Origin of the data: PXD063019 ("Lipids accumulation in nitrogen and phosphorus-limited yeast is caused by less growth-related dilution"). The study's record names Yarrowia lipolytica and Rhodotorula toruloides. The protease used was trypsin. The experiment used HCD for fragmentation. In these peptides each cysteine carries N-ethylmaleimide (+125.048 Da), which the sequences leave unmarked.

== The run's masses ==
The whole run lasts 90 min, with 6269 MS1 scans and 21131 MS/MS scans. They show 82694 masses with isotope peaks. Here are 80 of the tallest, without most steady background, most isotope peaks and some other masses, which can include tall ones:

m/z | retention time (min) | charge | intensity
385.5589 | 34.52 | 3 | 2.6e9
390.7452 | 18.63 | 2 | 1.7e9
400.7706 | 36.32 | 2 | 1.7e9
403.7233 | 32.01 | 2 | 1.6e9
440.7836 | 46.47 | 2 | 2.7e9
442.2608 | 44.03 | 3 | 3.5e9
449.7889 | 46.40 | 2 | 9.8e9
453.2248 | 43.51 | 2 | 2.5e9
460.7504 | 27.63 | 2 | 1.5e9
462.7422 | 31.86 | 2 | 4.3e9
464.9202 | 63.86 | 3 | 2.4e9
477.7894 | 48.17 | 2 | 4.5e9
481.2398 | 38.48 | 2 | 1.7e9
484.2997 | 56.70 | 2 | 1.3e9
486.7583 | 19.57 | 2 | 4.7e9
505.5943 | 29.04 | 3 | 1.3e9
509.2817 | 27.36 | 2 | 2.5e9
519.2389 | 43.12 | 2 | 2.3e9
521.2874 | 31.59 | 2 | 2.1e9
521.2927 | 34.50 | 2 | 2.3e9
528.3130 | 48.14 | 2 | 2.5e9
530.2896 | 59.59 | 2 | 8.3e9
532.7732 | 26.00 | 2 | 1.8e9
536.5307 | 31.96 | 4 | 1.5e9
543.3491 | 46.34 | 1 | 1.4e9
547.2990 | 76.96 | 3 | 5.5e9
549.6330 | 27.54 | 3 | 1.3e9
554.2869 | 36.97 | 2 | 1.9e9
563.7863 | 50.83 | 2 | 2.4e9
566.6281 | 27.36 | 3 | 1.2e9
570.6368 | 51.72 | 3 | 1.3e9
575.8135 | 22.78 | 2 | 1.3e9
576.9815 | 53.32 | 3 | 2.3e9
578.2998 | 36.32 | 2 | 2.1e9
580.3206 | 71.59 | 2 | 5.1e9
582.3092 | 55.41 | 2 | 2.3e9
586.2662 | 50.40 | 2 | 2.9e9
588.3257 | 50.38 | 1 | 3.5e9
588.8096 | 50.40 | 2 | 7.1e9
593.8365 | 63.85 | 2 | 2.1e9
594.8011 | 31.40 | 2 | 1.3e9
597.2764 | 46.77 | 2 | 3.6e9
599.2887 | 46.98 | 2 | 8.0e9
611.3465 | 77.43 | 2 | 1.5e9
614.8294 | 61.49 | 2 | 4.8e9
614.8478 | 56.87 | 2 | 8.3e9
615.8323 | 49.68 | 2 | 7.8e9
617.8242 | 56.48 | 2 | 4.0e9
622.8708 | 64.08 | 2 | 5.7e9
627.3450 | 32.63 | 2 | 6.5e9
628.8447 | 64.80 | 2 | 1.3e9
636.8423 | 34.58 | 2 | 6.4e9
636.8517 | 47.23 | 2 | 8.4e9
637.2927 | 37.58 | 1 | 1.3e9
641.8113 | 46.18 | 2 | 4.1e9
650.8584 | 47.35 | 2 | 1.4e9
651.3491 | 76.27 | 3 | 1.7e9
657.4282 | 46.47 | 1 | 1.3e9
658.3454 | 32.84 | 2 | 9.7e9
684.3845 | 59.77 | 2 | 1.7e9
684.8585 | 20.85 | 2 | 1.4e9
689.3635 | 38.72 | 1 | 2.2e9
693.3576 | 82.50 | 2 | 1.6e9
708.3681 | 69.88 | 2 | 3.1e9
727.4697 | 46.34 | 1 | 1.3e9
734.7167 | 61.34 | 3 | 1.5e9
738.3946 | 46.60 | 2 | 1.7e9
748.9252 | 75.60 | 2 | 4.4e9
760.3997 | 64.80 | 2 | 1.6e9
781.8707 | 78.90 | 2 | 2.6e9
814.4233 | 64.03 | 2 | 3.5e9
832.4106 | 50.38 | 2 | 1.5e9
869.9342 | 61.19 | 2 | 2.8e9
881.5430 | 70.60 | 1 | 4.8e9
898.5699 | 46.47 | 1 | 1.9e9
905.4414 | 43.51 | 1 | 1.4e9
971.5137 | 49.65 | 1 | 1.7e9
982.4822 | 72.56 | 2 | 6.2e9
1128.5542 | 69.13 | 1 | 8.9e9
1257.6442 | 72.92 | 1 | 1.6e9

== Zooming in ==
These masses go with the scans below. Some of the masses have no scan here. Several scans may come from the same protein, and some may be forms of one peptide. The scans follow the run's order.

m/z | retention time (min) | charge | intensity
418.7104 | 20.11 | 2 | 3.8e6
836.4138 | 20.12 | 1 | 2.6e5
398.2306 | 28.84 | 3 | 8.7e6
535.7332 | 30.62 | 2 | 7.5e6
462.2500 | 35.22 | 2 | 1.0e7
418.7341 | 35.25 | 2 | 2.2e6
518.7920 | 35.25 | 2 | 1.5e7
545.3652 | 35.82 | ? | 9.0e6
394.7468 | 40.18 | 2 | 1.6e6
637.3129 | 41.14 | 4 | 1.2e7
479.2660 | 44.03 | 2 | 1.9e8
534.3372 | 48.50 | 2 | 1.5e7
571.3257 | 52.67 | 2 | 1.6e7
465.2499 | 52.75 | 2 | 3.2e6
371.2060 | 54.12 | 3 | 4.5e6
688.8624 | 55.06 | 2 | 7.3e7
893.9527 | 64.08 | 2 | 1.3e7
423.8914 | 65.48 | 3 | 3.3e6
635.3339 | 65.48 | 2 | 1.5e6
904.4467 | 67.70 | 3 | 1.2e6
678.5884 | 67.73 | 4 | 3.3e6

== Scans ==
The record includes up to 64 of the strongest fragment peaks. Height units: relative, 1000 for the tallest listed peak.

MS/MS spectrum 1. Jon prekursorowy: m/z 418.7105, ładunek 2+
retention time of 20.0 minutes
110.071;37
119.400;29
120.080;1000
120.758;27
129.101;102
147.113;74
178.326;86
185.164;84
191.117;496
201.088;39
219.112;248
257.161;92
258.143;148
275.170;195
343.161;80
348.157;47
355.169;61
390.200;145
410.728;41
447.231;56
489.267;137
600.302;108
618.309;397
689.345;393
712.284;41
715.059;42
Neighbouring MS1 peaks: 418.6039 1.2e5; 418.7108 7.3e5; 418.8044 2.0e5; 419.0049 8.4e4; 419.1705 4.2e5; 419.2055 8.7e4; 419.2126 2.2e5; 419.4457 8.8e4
ID: FAEVDQK
Match probability: 0.99
Fragment annotation:
110.071;37 = ?
119.400;29 = ?
120.080;1000 = immonium F
120.758;27 = ?
129.101;102 = y1-H2O
147.113;74 = y1
178.326;86 = ?
185.164;84 = ?
191.117;496 = a2
201.088;39 = int AE
219.112;248 = b2
257.161;92 = y2-H2O
258.143;148 = y2-NH3
275.170;195 = y2
343.161;80 = int VDQ
348.157;47 = b3
355.169;61 = ?
390.200;145 = y3
410.728;41 = ?
447.231;56 = b4
489.267;137 = y4
600.302;108 = y5-H2O
618.309;397 = y5
689.345;393 = y6
712.284;41 = ?
715.059;42 = ?

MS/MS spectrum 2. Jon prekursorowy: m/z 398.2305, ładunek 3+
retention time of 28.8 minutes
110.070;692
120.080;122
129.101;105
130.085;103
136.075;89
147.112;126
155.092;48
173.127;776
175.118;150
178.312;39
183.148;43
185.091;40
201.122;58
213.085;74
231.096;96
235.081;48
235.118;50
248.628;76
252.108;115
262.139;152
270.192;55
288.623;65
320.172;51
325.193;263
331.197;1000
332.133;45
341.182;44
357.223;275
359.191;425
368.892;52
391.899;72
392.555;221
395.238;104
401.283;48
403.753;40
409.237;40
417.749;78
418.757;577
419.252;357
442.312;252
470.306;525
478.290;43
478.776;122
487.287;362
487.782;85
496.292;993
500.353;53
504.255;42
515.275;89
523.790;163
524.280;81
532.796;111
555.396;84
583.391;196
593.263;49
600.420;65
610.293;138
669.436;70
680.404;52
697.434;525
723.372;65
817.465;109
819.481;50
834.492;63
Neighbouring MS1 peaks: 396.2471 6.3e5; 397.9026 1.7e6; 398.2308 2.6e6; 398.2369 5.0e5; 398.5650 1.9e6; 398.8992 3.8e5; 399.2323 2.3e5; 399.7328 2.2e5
ID: RLSLLNHPDK
Match probability: 0.99
Fragment annotation:
110.070;692 = immonium H
120.080;122 = ?
129.101;105 = y1-H2O
130.085;103 = y1-NH3
136.075;89 = ?
147.112;126 = y1
155.092;48 = ?
173.127;776 = ?
175.118;150 = ?
178.312;39 = ?
183.148;43 = ?
185.091;40 = ?
201.122;58 = ?
213.085;74 = ?
231.096;96 = ?
235.081;48 = ?
235.118;50 = ?
248.628;76 = y4++
252.108;115 = ?
262.139;152 = y2
270.192;55 = b2
288.623;65 = ?
320.172;51 = ?
325.193;263 = ?
331.197;1000 = ?
332.133;45 = ?
341.182;44 = y3-H2O
357.223;275 = b3
359.191;425 = y3
368.892;52 = ?
391.899;72 = ?
392.555;221 = precursor-NH3+++
395.238;104 = ?
401.283;48 = ?
403.753;40 = ?
409.237;40 = b7-NH3++
417.749;78 = b7++
418.757;577 = ?
419.252;357 = ?
442.312;252 = a4
470.306;525 = b4
478.290;43 = ?
478.776;122 = ?
487.287;362 = ?
487.782;85 = ?
496.292;993 = ?
500.353;53 = ?
504.255;42 = ?
515.275;89 = b9-NH3++
523.790;163 = b9++
524.280;81 = ?
532.796;111 = ?
555.396;84 = a5
583.391;196 = b5
593.263;49 = y5-NH3
600.420;65 = ?
610.293;138 = y5
669.436;70 = a6
680.404;52 = b6-NH3
697.434;525 = b6
723.372;65 = y6
817.465;109 = b7-NH3
819.481;50 = ?
834.492;63 = b7

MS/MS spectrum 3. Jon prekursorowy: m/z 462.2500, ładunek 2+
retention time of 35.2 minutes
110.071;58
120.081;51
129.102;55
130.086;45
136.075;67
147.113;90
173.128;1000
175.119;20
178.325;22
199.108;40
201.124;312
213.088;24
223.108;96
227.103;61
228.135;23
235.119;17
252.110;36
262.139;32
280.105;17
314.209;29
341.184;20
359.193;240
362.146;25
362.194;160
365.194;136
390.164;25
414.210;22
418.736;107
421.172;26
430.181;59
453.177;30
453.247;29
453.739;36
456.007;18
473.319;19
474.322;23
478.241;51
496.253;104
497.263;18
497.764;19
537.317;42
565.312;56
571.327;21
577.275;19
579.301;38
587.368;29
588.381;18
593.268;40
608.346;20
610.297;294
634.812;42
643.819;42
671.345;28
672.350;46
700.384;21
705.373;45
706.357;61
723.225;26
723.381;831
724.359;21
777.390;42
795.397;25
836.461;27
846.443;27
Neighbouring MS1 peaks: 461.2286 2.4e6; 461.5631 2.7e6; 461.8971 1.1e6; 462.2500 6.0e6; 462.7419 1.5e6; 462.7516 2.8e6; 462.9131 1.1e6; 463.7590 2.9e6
Compared with scan 2, the neutral mass is about 269.18 Da lighter. Recurring here: scan 2's y1, y2, y3, y5 and y6. Moved by the same mass: that scan's b4 to 201.12 (b2 here), b5 to 314.21 (b3 here), b7 to 565.31 (b5 here).
ID: SLLNHPDK
Match probability: 0.99
Fragment annotation:
110.071;58 = immonium H
120.081;51 = ?
129.102;55 = y1-H2O
130.086;45 = y1-NH3
136.075;67 = ?
147.113;90 = y1
173.128;1000 = a2
175.119;20 = ?
178.325;22 = ?
199.108;40 = ?
201.124;312 = b2
213.088;24 = int PD
223.108;96 = ?
227.103;61 = ?
228.135;23 = int LN
235.119;17 = int HP
252.110;36 = int NH
262.139;32 = y2
280.105;17 = ?
314.209;29 = b3
341.184;20 = y3-H2O
359.193;240 = y3
362.146;25 = ?
362.194;160 = y6++
365.194;136 = int LNH
390.164;25 = ?
414.210;22 = ?
418.736;107 = y7++
421.172;26 = ?
430.181;59 = ?
453.177;30 = ?
453.247;29 = precursor-H2O++
453.739;36 = precursor-NH3++
456.007;18 = ?
473.319;19 = ?
474.322;23 = ?
478.241;51 = y4-H2O
496.253;104 = y4
497.263;18 = ?
497.764;19 = ?
537.317;42 = a5
565.312;56 = b5
571.327;21 = ?
577.275;19 = ?
579.301;38 = ?
587.368;29 = ?
588.381;18 = ?
593.268;40 = y5-NH3
608.346;20 = ?
610.297;294 = y5
634.812;42 = ?
643.819;42 = ?
671.345;28 = ?
672.350;46 = ?
700.384;21 = ?
705.373;45 = y6-H2O
706.357;61 = y6-NH3
723.225;26 = ?
723.381;831 = y6
724.359;21 = ?
777.390;42 = b7
795.397;25 = ?
836.461;27 = y7
846.443;27 = ?

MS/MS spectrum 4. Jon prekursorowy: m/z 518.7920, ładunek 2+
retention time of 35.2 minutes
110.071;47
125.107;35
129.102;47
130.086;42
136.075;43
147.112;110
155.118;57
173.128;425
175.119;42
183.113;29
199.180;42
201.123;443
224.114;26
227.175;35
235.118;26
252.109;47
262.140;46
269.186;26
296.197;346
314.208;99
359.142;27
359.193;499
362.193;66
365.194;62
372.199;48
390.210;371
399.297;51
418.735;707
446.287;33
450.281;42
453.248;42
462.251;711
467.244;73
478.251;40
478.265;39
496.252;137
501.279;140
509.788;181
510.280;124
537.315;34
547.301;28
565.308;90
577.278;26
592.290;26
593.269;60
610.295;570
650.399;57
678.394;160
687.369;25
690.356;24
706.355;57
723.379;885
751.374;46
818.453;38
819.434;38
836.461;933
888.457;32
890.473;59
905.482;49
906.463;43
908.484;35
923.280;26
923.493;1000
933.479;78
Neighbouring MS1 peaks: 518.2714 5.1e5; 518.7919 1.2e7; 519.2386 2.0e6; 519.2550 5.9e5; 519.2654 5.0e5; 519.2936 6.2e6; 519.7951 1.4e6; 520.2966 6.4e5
Compared with scan 3, the neutral mass is about 113.08 Da heavier. The two peak together, so the shorter may have broken off the longer in the ion source. Recurring here: scan 3's y2, y3, y4, y5, y6, y6++, y7 and y7++. Moved by the same mass: that scan's b2 to 314.21 (b3 here), b5 to 678.39 (b6 here), b7 to 890.47 (b8 here).
ID: LSLLNHPDK
Match probability: 0.99
Fragment annotation:
110.071;47 = immonium H
125.107;35 = ?
129.102;47 = y1-H2O
130.086;42 = y1-NH3
136.075;43 = ?
147.112;110 = y1
155.118;57 = ?
173.128;425 = a2
175.119;42 = ?
183.113;29 = b2-H2O
199.180;42 = int LL-CO
201.123;443 = b2
224.114;26 = int NH-CO
227.175;35 = int LL
235.118;26 = int HP
252.109;47 = int NH
262.140;46 = y2
269.186;26 = ?
296.197;346 = b3-H2O
314.208;99 = b3
359.142;27 = ?
359.193;499 = y3
362.193;66 = y6++
365.194;62 = int LNH
372.199;48 = ?
390.210;371 = ?
399.297;51 = ?
418.735;707 = y7++
446.287;33 = ?
450.281;42 = ?
453.248;42 = y8-H2O++
462.251;711 = y8++
467.244;73 = ?
478.251;40 = ?
478.265;39 = ?
496.252;137 = y4
501.279;140 = ?
509.788;181 = precursor-H2O++
510.280;124 = precursor-NH3++
537.315;34 = ?
547.301;28 = ?
565.308;90 = ?
577.278;26 = ?
592.290;26 = ?
593.269;60 = y5-NH3
610.295;570 = y5
650.399;57 = a6
678.394;160 = b6
687.369;25 = ?
690.356;24 = ?
706.355;57 = y6-NH3
723.379;885 = y6
751.374;46 = ?
818.453;38 = y7-H2O
819.434;38 = y7-NH3
836.461;933 = y7
888.457;32 = ?
890.473;59 = b8
905.482;49 = y8-H2O
906.463;43 = y8-NH3
908.484;35 = ?
923.280;26 = ?
923.493;1000 = y8
933.479;78 = ?

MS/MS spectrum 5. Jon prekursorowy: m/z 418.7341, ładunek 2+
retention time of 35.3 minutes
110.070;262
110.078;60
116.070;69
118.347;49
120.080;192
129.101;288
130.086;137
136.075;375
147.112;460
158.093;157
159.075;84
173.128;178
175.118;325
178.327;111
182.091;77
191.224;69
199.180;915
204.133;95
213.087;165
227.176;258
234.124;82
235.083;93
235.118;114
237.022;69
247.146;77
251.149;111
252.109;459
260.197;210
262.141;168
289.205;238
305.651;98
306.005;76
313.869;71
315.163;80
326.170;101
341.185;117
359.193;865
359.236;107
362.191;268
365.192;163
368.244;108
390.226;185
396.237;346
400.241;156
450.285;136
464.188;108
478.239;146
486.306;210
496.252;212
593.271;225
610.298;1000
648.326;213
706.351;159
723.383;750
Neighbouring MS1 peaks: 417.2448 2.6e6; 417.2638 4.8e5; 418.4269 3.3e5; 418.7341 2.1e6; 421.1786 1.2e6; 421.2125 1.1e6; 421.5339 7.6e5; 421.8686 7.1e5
Compared with scan 3, the neutral mass is about 87.03 Da lighter. The two peak together, so the shorter may have broken off the longer in the ion source. The peaks in common include that scan's y1, y2, y3, y4, y5, y6 and y6++. Moved by the same mass: scan 3's b3 to 227.18 (b2 here).
ID: LLNHPDK
Match probability: 0.99
Fragment annotation:
110.070;262 = immonium H
110.078;60 = ?
116.070;69 = ?
118.347;49 = ?
120.080;192 = ?
129.101;288 = y1-H2O
130.086;137 = y1-NH3
136.075;375 = ?
147.112;460 = y1
158.093;157 = ?
159.075;84 = ?
173.128;178 = ?
175.118;325 = ?
178.327;111 = ?
182.091;77 = ?
191.224;69 = ?
199.180;915 = a2
204.133;95 = ?
213.087;165 = int PD
227.176;258 = b2
234.124;82 = ?
235.083;93 = ?
235.118;114 = int HP
237.022;69 = ?
247.146;77 = ?
251.149;111 = ?
252.109;459 = int NH
260.197;210 = ?
262.141;168 = y2
289.205;238 = ?
305.651;98 = y5++
306.005;76 = ?
313.869;71 = ?
315.163;80 = ?
326.170;101 = ?
341.185;117 = y3-H2O
359.193;865 = y3
359.236;107 = ?
362.191;268 = y6++
365.192;163 = int LNH
368.244;108 = ?
390.226;185 = ?
396.237;346 = ?
400.241;156 = ?
450.285;136 = ?
464.188;108 = int NHPD
478.239;146 = y4-H2O
486.306;210 = ?
496.252;212 = y4
593.271;225 = y5-NH3
610.298;1000 = y5
648.326;213 = ?
706.351;159 = y6-NH3
723.383;750 = y6

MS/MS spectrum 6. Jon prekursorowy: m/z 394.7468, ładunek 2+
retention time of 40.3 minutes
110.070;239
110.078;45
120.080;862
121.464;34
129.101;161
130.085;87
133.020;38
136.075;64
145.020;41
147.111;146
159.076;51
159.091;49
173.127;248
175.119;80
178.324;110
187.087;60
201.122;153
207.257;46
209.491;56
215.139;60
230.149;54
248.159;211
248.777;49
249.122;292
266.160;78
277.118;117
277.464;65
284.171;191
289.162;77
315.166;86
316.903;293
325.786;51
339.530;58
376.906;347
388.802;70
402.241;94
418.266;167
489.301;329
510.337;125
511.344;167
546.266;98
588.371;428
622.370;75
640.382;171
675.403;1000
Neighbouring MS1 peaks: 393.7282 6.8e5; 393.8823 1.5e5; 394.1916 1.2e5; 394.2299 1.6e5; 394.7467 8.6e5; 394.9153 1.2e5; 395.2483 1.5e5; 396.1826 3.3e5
ID: ISVAGITK
Match probability: 0.95
Fragment annotation:
110.070;239 = ?
110.078;45 = ?
120.080;862 = ?
121.464;34 = ?
129.101;161 = y1-H2O
130.085;87 = y1-NH3
133.020;38 = ?
136.075;64 = ?
145.020;41 = ?
147.111;146 = y1
159.076;51 = ?
159.091;49 = ?
173.127;248 = a2
175.119;80 = ?
178.324;110 = ?
187.087;60 = ?
201.122;153 = b2
207.257;46 = ?
209.491;56 = ?
215.139;60 = ?
230.149;54 = y2-H2O
248.159;211 = y2
248.777;49 = ?
249.122;292 = ?
266.160;78 = ?
277.118;117 = ?
277.464;65 = ?
284.171;191 = ?
289.162;77 = ?
315.166;86 = int SVAG
316.903;293 = ?
325.786;51 = ?
339.530;58 = ?
376.906;347 = ?
388.802;70 = ?
402.241;94 = ?
418.266;167 = y4
489.301;329 = y5
510.337;125 = ?
511.344;167 = ?
546.266;98 = ?
588.371;428 = y6
622.370;75 = ?
640.382;171 = ?
675.403;1000 = y7

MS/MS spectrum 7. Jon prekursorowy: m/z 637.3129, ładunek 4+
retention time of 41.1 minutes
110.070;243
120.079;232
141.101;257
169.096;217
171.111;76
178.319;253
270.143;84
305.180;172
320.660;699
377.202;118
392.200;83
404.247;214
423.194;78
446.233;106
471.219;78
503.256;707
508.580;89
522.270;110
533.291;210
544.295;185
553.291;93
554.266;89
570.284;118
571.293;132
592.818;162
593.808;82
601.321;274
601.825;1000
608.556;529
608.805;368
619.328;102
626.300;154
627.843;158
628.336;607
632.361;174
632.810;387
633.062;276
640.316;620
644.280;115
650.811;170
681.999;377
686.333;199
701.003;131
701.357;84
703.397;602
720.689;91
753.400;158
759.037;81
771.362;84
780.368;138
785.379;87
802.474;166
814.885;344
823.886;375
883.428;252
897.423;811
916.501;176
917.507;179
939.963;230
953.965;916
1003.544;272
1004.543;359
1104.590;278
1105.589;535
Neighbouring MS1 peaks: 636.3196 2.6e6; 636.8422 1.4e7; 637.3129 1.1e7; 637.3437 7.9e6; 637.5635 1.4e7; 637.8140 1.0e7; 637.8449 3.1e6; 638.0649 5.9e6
ID: DRDQSSRPSSAIATSSFLHGSPSR
Match probability: 0.90
Fragment annotation:
110.070;243 = immonium H
120.079;232 = immonium F
141.101;257 = ?
169.096;217 = ?
171.111;76 = ?
178.319;253 = ?
270.143;84 = ?
305.180;172 = ?
320.660;699 = y6++
377.202;118 = y7++
392.200;83 = ?
404.247;214 = ?
423.194;78 = b7++
446.233;106 = y4
471.219;78 = ?
503.256;707 = y5
508.580;89 = ?
522.270;110 = ?
533.291;210 = ?
544.295;185 = ?
553.291;93 = ?
554.266;89 = ?
570.284;118 = ?
571.293;132 = ?
592.818;162 = ?
593.808;82 = ?
601.321;274 = ?
601.825;1000 = ?
608.556;529 = y23++++
608.805;368 = y23++++ 13C
619.328;102 = ?
626.300;154 = ?
627.843;158 = ?
628.336;607 = ?
632.361;174 = ?
632.810;387 = precursor-H2O++++
633.062;276 = precursor-NH3++++
640.316;620 = y6
644.280;115 = ?
650.811;170 = b12++
681.999;377 = b19+++
686.333;199 = b13++
701.003;131 = b20+++
701.357;84 = ?
703.397;602 = ?
720.689;91 = y21+++
753.400;158 = y7
759.037;81 = y22+++
771.362;84 = b15-H2O++
780.368;138 = b15++
785.379;87 = ?
802.474;166 = ?
814.885;344 = b16-H2O++
823.886;375 = b16++
883.428;252 = y8-NH3
897.423;811 = b17++
916.501;176 = ?
917.507;179 = ?
939.963;230 = ?
953.965;916 = b18++
1003.544;272 = ?
1004.543;359 = ?
1104.590;278 = ?
1105.589;535 = ?
Likely also present: APTSNVAVEVGTK [z=2] - 169.10 b2 | 270.14 b3 | 305.18 y3 | 404.25 y4 | 471.22 b5 | 533.29 y5 | 570.28 b6 | 632.36 y6 | 703.40 y7 | 916.50 y9 | 1003.54 y10 | 1104.59 y11

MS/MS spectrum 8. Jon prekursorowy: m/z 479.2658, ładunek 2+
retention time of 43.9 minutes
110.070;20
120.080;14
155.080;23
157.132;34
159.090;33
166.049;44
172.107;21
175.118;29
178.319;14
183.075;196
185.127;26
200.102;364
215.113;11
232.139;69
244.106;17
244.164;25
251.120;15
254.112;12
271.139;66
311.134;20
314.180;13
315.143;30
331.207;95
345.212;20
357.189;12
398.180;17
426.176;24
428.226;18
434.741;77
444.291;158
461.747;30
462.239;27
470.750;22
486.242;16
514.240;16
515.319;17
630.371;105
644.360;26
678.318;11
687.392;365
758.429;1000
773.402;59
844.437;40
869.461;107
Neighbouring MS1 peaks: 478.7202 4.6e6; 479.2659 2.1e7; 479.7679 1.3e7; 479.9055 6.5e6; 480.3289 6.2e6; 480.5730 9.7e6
ID: AQAGWIVGR
Match probability: 0.99
Fragment annotation:
110.070;20 = ?
120.080;14 = ?
155.080;23 = ?
157.132;34 = ?
159.090;33 = immonium W
166.049;44 = ?
172.107;21 = a2
175.118;29 = y1
178.319;14 = ?
183.075;196 = b2-NH3
185.127;26 = ?
200.102;364 = b2
215.113;11 = y2-NH3
232.139;69 = y2
244.106;17 = int GW
244.164;25 = ?
251.120;15 = ?
254.112;12 = b3-NH3
271.139;66 = b3
311.134;20 = b4-NH3
314.180;13 = y3-NH3
315.143;30 = int AGW
331.207;95 = y3
345.212;20 = ?
357.189;12 = int GWI
398.180;17 = ?
426.176;24 = ?
428.226;18 = int AGWI
434.741;77 = ?
444.291;158 = y4
461.747;30 = ?
462.239;27 = ?
470.750;22 = precursor-NH3++
486.242;16 = a5
514.240;16 = b5
515.319;17 = ?
630.371;105 = y5
644.360;26 = ?
678.318;11 = ?
687.392;365 = y6
758.429;1000 = y7
773.402;59 = ?
844.437;40 = ?
869.461;107 = y8-NH3

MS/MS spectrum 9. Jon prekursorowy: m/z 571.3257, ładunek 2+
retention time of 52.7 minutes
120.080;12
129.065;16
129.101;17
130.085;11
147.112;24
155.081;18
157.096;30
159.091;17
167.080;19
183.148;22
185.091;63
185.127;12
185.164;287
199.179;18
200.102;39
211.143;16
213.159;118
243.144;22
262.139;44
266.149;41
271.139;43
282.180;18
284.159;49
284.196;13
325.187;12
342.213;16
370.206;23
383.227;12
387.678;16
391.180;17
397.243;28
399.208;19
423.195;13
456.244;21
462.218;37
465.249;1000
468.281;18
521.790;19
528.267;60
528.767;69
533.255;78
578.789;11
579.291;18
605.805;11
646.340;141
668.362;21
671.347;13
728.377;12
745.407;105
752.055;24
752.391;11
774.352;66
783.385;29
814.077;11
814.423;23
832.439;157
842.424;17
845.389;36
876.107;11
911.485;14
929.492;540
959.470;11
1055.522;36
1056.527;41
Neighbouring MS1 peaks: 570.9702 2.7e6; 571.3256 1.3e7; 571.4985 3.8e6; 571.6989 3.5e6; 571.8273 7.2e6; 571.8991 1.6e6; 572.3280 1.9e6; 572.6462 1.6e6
ID: VLPSVLAAEDK
Match probability: 0.99
Fragment annotation:
120.080;12 = ?
129.065;16 = ?
129.101;17 = y1-H2O
130.085;11 = y1-NH3
147.112;24 = y1
155.081;18 = ?
157.096;30 = int PS-CO
159.091;17 = ?
167.080;19 = int PS-H2O
183.148;22 = int LP-CO
185.091;63 = int PS
185.127;12 = int LA
185.164;287 = a2
199.179;18 = ?
200.102;39 = ?
211.143;16 = int LP
213.159;118 = b2
243.144;22 = ?
262.139;44 = y2
266.149;41 = int PSV-H2O
271.139;43 = ?
282.180;18 = ?
284.159;49 = int PSV
284.196;13 = int VLA
325.187;12 = ?
342.213;16 = ?
370.206;23 = ?
383.227;12 = ?
387.678;16 = ?
391.180;17 = y3
397.243;28 = b4
399.208;19 = ?
423.195;13 = ?
456.244;21 = y9-H2O++
462.218;37 = y4
465.249;1000 = y9++
468.281;18 = int PSVLA
521.790;19 = y10++
528.267;60 = ?
528.767;69 = ?
533.255;78 = y5
578.789;11 = ?
579.291;18 = ?
605.805;11 = ?
646.340;141 = y6
668.362;21 = ?
671.347;13 = ?
728.377;12 = y7-NH3
745.407;105 = y7
752.055;24 = ?
752.391;11 = ?
774.352;66 = ?
783.385;29 = ?
814.077;11 = ?
814.423;23 = y8-H2O
832.439;157 = y8
842.424;17 = ?
845.389;36 = ?
876.107;11 = ?
911.485;14 = y9-H2O
929.492;540 = y9
959.470;11 = ?
1055.522;36 = ?
1056.527;41 = ?

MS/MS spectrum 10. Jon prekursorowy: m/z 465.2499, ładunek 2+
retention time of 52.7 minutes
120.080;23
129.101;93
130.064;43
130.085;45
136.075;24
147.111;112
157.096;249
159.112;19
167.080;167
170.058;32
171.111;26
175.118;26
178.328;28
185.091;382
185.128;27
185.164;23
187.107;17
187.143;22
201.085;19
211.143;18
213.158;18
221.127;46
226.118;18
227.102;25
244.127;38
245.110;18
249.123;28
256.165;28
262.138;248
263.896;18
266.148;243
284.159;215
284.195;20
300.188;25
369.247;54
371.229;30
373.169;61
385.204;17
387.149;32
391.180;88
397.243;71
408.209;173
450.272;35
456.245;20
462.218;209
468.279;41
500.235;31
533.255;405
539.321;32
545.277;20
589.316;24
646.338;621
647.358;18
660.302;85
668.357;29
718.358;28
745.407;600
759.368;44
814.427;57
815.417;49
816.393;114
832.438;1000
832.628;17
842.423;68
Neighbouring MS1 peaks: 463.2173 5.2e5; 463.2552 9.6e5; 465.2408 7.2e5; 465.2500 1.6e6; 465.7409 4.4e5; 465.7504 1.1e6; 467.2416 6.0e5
Compared with scan 9, this peptide measures about 212.15 Da lighter. Shared peaks include that scan's y1, y2, y3, y4, y5, y6, y7 and y8. Moved by the same mass: scan 9's b4 to 185.09 (b2 here).
ID: PSVLAAEDK
Match probability: 0.99
Fragment annotation:
120.080;23 = ?
129.101;93 = y1-H2O
130.064;43 = ?
130.085;45 = y1-NH3
136.075;24 = ?
147.111;112 = y1
157.096;249 = a2
159.112;19 = int SV-CO
167.080;167 = b2-H2O
170.058;32 = ?
171.111;26 = ?
175.118;26 = ?
178.328;28 = ?
185.091;382 = b2
185.128;27 = int LA
185.164;23 = int VL-CO
187.107;17 = int SV
187.143;22 = ?
201.085;19 = int AE
211.143;18 = ?
213.158;18 = int VL
221.127;46 = ?
226.118;18 = ?
227.102;25 = ?
244.127;38 = y2-H2O
245.110;18 = y2-NH3
249.123;28 = ?
256.165;28 = a3
262.138;248 = y2
263.896;18 = ?
266.148;243 = b3-H2O
284.159;215 = b3
284.195;20 = int VLA
300.188;25 = int SVL
369.247;54 = a4
371.229;30 = int SVLA
373.169;61 = y3-H2O
385.204;17 = int LAAE
387.149;32 = int AAED
391.180;88 = y3
397.243;71 = b4
408.209;173 = y8-NH3++
450.272;35 = b5-H2O
456.245;20 = precursor-H2O++
462.218;209 = y4
468.279;41 = b5
500.235;31 = ?
533.255;405 = y5
539.321;32 = b6
545.277;20 = ?
589.316;24 = ?
646.338;621 = y6
647.358;18 = ?
660.302;85 = ?
668.357;29 = b7
718.358;28 = ?
745.407;600 = y7
759.368;44 = ?
814.427;57 = y8-H2O
815.417;49 = y8-NH3
816.393;114 = ?
832.438;1000 = y8
832.628;17 = ?
842.423;68 = ?

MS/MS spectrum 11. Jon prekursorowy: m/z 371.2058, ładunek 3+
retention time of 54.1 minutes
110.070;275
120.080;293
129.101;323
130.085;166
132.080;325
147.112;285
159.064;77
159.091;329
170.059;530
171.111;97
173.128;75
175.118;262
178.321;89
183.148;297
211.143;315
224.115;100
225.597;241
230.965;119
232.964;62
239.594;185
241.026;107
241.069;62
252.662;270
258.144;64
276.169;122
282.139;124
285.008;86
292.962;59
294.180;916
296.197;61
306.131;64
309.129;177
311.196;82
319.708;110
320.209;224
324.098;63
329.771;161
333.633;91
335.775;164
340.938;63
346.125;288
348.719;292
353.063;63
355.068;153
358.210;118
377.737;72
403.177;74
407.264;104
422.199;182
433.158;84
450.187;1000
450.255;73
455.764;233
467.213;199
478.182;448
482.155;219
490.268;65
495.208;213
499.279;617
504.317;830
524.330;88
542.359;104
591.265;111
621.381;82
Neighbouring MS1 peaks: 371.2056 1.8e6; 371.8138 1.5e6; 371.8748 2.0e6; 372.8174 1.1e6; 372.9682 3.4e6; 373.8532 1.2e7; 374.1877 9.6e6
ID: WGNHIPIFK
Match probability: 0.99
Fragment annotation:
110.070;275 = immonium H
120.080;293 = immonium F
129.101;323 = y1-H2O
130.085;166 = y1-NH3
132.080;325 = ?
147.112;285 = y1
159.064;77 = ?
159.091;329 = immonium W
170.059;530 = ?
171.111;97 = ?
173.128;75 = ?
175.118;262 = ?
178.321;89 = ?
183.148;297 = ?
211.143;315 = ?
224.115;100 = ?
225.597;241 = ?
230.965;119 = ?
232.964;62 = ?
239.594;185 = b4-NH3++
241.026;107 = ?
241.069;62 = ?
252.662;270 = y4++
258.144;64 = ?
276.169;122 = y2-H2O
282.139;124 = ?
285.008;86 = ?
292.962;59 = ?
294.180;916 = y2
296.197;61 = ?
306.131;64 = ?
309.129;177 = int GNH
311.196;82 = ?
319.708;110 = ?
320.209;224 = ?
324.098;63 = ?
329.771;161 = ?
333.633;91 = ?
335.775;164 = ?
340.938;63 = ?
346.125;288 = ?
348.719;292 = ?
353.063;63 = ?
355.068;153 = ?
358.210;118 = int PIF
377.737;72 = y6++
403.177;74 = ?
407.264;104 = y3
422.199;182 = ?
433.158;84 = ?
450.187;1000 = ?
450.255;73 = ?
455.764;233 = ?
467.213;199 = a4
478.182;448 = b4-NH3
482.155;219 = ?
490.268;65 = ?
495.208;213 = b4
499.279;617 = ?
504.317;830 = y4
524.330;88 = ?
542.359;104 = ?
591.265;111 = b5-NH3
621.381;82 = ?

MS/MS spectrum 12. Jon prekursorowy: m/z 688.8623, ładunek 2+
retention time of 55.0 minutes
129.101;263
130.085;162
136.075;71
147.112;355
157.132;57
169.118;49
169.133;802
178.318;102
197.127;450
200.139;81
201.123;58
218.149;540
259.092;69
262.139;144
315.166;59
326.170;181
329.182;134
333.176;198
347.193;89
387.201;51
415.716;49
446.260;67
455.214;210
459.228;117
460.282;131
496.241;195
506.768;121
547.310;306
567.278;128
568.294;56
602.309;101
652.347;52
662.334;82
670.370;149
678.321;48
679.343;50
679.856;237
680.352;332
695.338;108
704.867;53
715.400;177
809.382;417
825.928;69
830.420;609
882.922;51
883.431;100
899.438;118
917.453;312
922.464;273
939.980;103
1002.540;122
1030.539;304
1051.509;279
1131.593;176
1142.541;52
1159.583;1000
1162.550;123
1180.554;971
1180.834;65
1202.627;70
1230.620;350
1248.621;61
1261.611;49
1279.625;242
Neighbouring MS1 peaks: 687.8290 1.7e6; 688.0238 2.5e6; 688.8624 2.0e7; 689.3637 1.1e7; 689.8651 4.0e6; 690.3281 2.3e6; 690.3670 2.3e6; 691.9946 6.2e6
ID: RMNSLIDSLEAK
Match probability: 0.99
Fragment annotation:
129.101;263 = y1-H2O
130.085;162 = y1-NH3
136.075;71 = ?
147.112;355 = y1
157.132;57 = ?
169.118;49 = ?
169.133;802 = ?
178.318;102 = ?
197.127;450 = ?
200.139;81 = y2-H2O
201.123;58 = y2-NH3
218.149;540 = y2
259.092;69 = ?
262.139;144 = ?
315.166;59 = int NSL
326.170;181 = ?
329.182;134 = y3-H2O
333.176;198 = ?
347.193;89 = y3
387.201;51 = ?
415.716;49 = b7++
446.260;67 = ?
455.214;210 = ?
459.228;117 = b8++
460.282;131 = y4
496.241;195 = ?
506.768;121 = b9-H2O++
547.310;306 = y5
567.278;128 = ?
568.294;56 = ?
602.309;101 = b5
652.347;52 = ?
662.334;82 = y6
670.370;149 = ?
678.321;48 = ?
679.343;50 = ?
679.856;237 = precursor-H2O++
680.352;332 = precursor-NH3++
695.338;108 = ?
704.867;53 = ?
715.400;177 = b6
809.382;417 = ?
825.928;69 = ?
830.420;609 = b7
882.922;51 = ?
883.431;100 = ?
899.438;118 = b8-H2O
917.453;312 = b8
922.464;273 = ?
939.980;103 = ?
1002.540;122 = a9
1030.539;304 = b9
1051.509;279 = ?
1131.593;176 = ?
1142.541;52 = b10-NH3
1159.583;1000 = b10
1162.550;123 = ?
1180.554;971 = ?
1180.834;65 = ?
1202.627;70 = y11-H2O
1230.620;350 = b11
1248.621;61 = ?
1261.611;49 = ?
1279.625;242 = ?

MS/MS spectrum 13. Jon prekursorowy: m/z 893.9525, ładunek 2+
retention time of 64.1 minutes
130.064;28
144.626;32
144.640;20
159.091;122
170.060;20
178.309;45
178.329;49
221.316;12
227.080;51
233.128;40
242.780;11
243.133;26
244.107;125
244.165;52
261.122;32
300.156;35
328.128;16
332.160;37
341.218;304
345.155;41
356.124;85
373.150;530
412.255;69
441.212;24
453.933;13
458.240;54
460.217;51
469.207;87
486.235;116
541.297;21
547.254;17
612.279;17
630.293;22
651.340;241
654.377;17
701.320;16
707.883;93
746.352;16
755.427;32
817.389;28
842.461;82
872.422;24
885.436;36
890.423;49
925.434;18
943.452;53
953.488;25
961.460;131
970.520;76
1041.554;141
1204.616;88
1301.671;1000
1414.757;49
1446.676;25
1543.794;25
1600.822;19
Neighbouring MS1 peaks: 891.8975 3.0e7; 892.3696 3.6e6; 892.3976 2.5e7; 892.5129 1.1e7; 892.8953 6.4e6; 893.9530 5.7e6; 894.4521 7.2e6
ID: WGELPYAQSTIEAPPK
Match probability: 0.99
Fragment annotation:
130.064;28 = ?
144.626;32 = ?
144.640;20 = ?
159.091;122 = immonium W
170.060;20 = ?
178.309;45 = ?
178.329;49 = ?
221.316;12 = ?
227.080;51 = ?
233.128;40 = int PY-CO
242.780;11 = ?
243.133;26 = int EL
244.107;125 = b2
244.165;52 = y2
261.122;32 = int PY
300.156;35 = int GEL
328.128;16 = ?
332.160;37 = int PYA
341.218;304 = y3
345.155;41 = a3
356.124;85 = ?
373.150;530 = b3
412.255;69 = y4
441.212;24 = ?
453.933;13 = ?
458.240;54 = a4
460.217;51 = int PYAQ
469.207;87 = ?
486.235;116 = b4
541.297;21 = y5
547.254;17 = int PYAQS
612.279;17 = ?
630.293;22 = ?
651.340;241 = y12++
654.377;17 = y6
701.320;16 = ?
707.883;93 = y13++
746.352;16 = b6
755.427;32 = y7
817.389;28 = b7
842.461;82 = y8
872.422;24 = ?
885.436;36 = precursor-NH3++
890.423;49 = ?
925.434;18 = ?
943.452;53 = ?
953.488;25 = y9-NH3
961.460;131 = ?
970.520;76 = y9
1041.554;141 = y10
1204.616;88 = y11
1301.671;1000 = y12
1414.757;49 = y13
1446.676;25 = b13
1543.794;25 = y14
1600.822;19 = y15

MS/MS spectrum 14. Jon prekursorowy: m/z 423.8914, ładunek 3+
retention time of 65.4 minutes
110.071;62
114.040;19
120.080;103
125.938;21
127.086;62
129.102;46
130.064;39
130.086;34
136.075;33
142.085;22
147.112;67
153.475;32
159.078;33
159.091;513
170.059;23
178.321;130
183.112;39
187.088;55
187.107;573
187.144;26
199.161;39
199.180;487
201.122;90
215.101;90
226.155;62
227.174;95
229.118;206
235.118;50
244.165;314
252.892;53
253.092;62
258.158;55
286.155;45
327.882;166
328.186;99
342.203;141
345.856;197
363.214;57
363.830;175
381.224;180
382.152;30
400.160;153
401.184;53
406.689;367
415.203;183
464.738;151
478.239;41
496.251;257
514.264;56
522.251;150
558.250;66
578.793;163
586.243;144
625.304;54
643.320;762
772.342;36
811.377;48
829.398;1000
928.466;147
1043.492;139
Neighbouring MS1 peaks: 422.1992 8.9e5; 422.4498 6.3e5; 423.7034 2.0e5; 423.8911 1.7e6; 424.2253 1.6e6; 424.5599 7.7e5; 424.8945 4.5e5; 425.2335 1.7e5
ID: ILDVWFDHPK
Match probability: 0.99
Fragment annotation:
110.071;62 = immonium H
114.040;19 = ?
120.080;103 = immonium F
125.938;21 = ?
127.086;62 = ?
129.102;46 = y1-H2O
130.064;39 = ?
130.086;34 = y1-NH3
136.075;33 = ?
142.085;22 = ?
147.112;67 = y1
153.475;32 = ?
159.078;33 = ?
159.091;513 = immonium W
170.059;23 = ?
178.321;130 = ?
183.112;39 = ?
187.088;55 = ?
187.107;573 = int DV-CO
187.144;26 = ?
199.161;39 = ?
199.180;487 = a2
201.122;90 = int LD-CO
215.101;90 = int DV
226.155;62 = y2-H2O
227.174;95 = b2
229.118;206 = int LD
235.118;50 = int HP
244.165;314 = y2
252.892;53 = ?
253.092;62 = int DH
258.158;55 = int VW-CO
286.155;45 = int VW
327.882;166 = ?
328.186;99 = int LDV
342.203;141 = b3
345.856;197 = ?
363.214;57 = y3-H2O
363.830;175 = ?
381.224;180 = y3
382.152;30 = ?
400.160;153 = int FDH
401.184;53 = int DVW
406.689;367 = y6-NH3++
415.203;183 = y6++
464.738;151 = y7++
478.239;41 = y4-H2O
496.251;257 = y4
514.264;56 = int LDVW
522.251;150 = y8++
558.250;66 = ?
578.793;163 = y9++
586.243;144 = int WFDH
625.304;54 = y5-H2O
643.320;762 = y5
772.342;36 = ?
811.377;48 = ?
829.398;1000 = y6
928.466;147 = y7
1043.492;139 = y8

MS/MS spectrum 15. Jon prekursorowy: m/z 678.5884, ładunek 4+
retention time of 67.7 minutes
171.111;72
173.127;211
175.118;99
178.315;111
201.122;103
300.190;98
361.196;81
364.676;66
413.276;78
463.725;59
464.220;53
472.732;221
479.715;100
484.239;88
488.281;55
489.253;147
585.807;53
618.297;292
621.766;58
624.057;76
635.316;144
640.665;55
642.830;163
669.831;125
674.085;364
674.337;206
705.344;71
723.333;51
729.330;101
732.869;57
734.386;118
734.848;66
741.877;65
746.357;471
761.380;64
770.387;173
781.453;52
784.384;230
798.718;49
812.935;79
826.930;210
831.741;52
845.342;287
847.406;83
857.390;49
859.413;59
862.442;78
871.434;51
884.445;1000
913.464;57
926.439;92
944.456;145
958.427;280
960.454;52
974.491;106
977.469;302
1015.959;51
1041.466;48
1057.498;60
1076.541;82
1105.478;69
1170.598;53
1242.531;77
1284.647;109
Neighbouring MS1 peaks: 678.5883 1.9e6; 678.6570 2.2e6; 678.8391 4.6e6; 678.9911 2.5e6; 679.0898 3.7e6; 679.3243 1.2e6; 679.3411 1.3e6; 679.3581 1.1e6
ID: SIVLLHACAHNPTGIDPTQEQWR
Match probability: 0.99
Fragment annotation:
171.111;72 = int GI
173.127;211 = a2
175.118;99 = y1
178.315;111 = ?
201.122;103 = b2
300.190;98 = b3
361.196;81 = y2
364.676;66 = y5-H2O++
413.276;78 = b4
463.725;59 = y7-H2O++
464.220;53 = y7-NH3++
472.732;221 = y7++
479.715;100 = ?
484.239;88 = int PTGID
488.281;55 = ?
489.253;147 = y3
585.807;53 = b10++
618.297;292 = y4
621.766;58 = ?
624.057;76 = ?
635.316;144 = ?
640.665;55 = ?
642.830;163 = b11++
669.831;125 = ?
674.085;364 = precursor-H2O++++
674.337;206 = precursor-NH3++++
705.344;71 = y12-H2O++
723.333;51 = ?
729.330;101 = y18+++
732.869;57 = b13-H2O++
734.386;118 = ?
734.848;66 = ?
741.877;65 = b13++
746.357;471 = y5
761.380;64 = b14-H2O++
770.387;173 = b14++
781.453;52 = ?
784.384;230 = b21+++
798.718;49 = ?
812.935;79 = ?
826.930;210 = b15++
831.741;52 = ?
845.342;287 = ?
847.406;83 = y6
857.390;49 = ?
859.413;59 = ?
862.442;78 = ?
871.434;51 = ?
884.445;1000 = b16++
913.464;57 = ?
926.439;92 = y7-H2O
944.456;145 = y7
958.427;280 = ?
960.454;52 = ?
974.491;106 = b18-H2O++
977.469;302 = ?
1015.959;51 = y17-H2O++
1041.466;48 = y8-H2O
1057.498;60 = ?
1076.541;82 = ?
1105.478;69 = ?
1170.598;53 = b10
1242.531;77 = ?
1284.647;109 = b11
Likely also present: GHYTEGAELVDQVM[Oxidation]DVVR [z=3] - 488.28 y4 | 635.32 y5 | 734.39 y6 | 845.34 b8 | 862.44 y7 | 958.43 b9 | 977.47 y8 | 1057.50 b10 | 1076.54 y9

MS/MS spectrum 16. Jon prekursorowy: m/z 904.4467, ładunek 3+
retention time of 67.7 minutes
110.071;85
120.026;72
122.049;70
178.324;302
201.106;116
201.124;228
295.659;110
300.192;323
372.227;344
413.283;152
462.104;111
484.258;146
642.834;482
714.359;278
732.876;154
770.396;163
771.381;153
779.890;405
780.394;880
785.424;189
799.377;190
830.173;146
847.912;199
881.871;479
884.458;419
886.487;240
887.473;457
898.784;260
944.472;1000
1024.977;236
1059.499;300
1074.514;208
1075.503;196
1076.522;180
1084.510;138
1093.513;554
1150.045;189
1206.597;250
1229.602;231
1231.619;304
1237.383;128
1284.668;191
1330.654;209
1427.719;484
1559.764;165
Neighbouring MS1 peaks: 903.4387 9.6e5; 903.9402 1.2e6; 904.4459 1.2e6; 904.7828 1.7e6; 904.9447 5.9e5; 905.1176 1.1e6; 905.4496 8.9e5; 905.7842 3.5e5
The same neutral mass as scan 15, in a different charge state and at about the same time. Shared peaks include that scan's b2, b3, b4, b11, b11++, b14++, b16++ and y7.
ID: SIVLLHACAHNPTGIDPTQEQWR
Match probability: 0.99
Fragment annotation:
110.071;85 = immonium H
120.026;72 = ?
122.049;70 = ?
178.324;302 = ?
201.106;116 = ?
201.124;228 = b2
295.659;110 = ?
300.192;323 = b3
372.227;344 = ?
413.283;152 = b4
462.104;111 = ?
484.258;146 = ?
642.834;482 = b11++
714.359;278 = y12++
732.876;154 = b13-H2O++
770.396;163 = b14++
771.381;153 = y13++
779.890;405 = ?
780.394;880 = ?
785.424;189 = ?
799.377;190 = ?
830.173;146 = ?
847.912;199 = ?
881.871;479 = ?
884.458;419 = b16++
886.487;240 = ?
887.473;457 = ?
898.784;260 = precursor-NH3+++
944.472;1000 = y7
1024.977;236 = y17++
1059.499;300 = y8
1074.514;208 = ?
1075.503;196 = ?
1076.522;180 = ?
1084.510;138 = y18-H2O++
1093.513;554 = y18++
1150.045;189 = y19++
1206.597;250 = y20++
1229.602;231 = y10
1231.619;304 = ?
1237.383;128 = ?
1284.668;191 = b11
1330.654;209 = y11
1427.719;484 = y12
1559.764;165 = ?

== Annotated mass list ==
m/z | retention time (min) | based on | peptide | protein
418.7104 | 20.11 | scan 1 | FAEVDQK | RHTO0S06e07778g2_1 (A0A061AW83)
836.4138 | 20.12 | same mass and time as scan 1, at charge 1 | FAEVDQK | RHTO0S06e07778g2_1 (A0A061AW83)
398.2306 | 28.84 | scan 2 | RLSLLNHPDK | J domain-containing protein (A0A2T0A7I9)
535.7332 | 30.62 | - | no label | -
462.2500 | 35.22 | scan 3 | SLLNHPDK | J domain-containing protein (A0A2T0A7I9)
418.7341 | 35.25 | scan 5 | LLNHPDK | J domain-containing protein (A0A2T0A7I9)
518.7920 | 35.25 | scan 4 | LSLLNHPDK | J domain-containing protein (A0A2T0A7I9)
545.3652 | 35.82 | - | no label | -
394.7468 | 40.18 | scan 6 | ISVAGITK | Aspartate aminotransferase (A0A511KD06)
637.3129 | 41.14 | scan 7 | DRDQSSRPSSAIATSSFLHGSPSR | Chromatin remodeling complex subunit (A0A2T0A5F8)
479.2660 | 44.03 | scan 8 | AQAGWIVGR | RHTO0S06e07778g2_1 (A0A061AW83)
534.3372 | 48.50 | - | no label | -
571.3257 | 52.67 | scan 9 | VLPSVLAAEDK | Aspartate aminotransferase (A0A511KD06)
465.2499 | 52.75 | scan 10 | PSVLAAEDK | Aspartate aminotransferase (A0A511KD06)
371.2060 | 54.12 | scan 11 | WGNHIPIFK | Aspartate aminotransferase (A0A511KD06)
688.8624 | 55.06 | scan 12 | RMNSLIDSLEAK | J domain-containing protein (A0A2T0A7I9)
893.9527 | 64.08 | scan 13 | WGELPYAQSTIEAPPK | Chromatin remodeling complex subunit (A0A2T0A5F8)
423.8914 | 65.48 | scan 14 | ILDVWFDHPK | Chromatin remodeling complex subunit (A0A2T0A5F8)
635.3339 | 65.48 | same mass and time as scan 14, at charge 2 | ILDVWFDHPK | Chromatin remodeling complex subunit (A0A2T0A5F8)
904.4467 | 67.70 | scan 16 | SIVLLHACAHNPTGIDPTQEQWR | Aspartate aminotransferase (A0A511KD06)
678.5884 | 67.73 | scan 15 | SIVLLHACAHNPTGIDPTQEQWR | Aspartate aminotransferase (A0A511KD06)

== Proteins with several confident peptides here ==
- Scans 1 and 8: 2 peptides of RHTO0S06e07778g2_1 (RHTO0S_06e07778g, A0A061AW83). These scans cover residues 173-179 and 186-194 of its 293 residues.
- Scans 2, 3, 4, 5 and 12: 5 peptides of J domain-containing protein (AAT19DRAFT_15526, A0A2T0A7I9). These scans cover residues 503-512 and 728-739 of its 791 residues.
- Scans 6, 9, 10, 11, 15 and 16: 5 peptides of Aspartate aminotransferase (Rt10032_c05g2275, A0A511KD06). These scans cover residues 68-78, 154-162, 197-219 and 400-407 of its 425 residues.
- Scans 7, 13 and 14: 3 peptides of Chromatin remodeling complex subunit (AAT19DRAFT_16000, A0A2T0A5F8). These scans cover residues 15-38, 802-811 and 844-859 of its 1986 residues.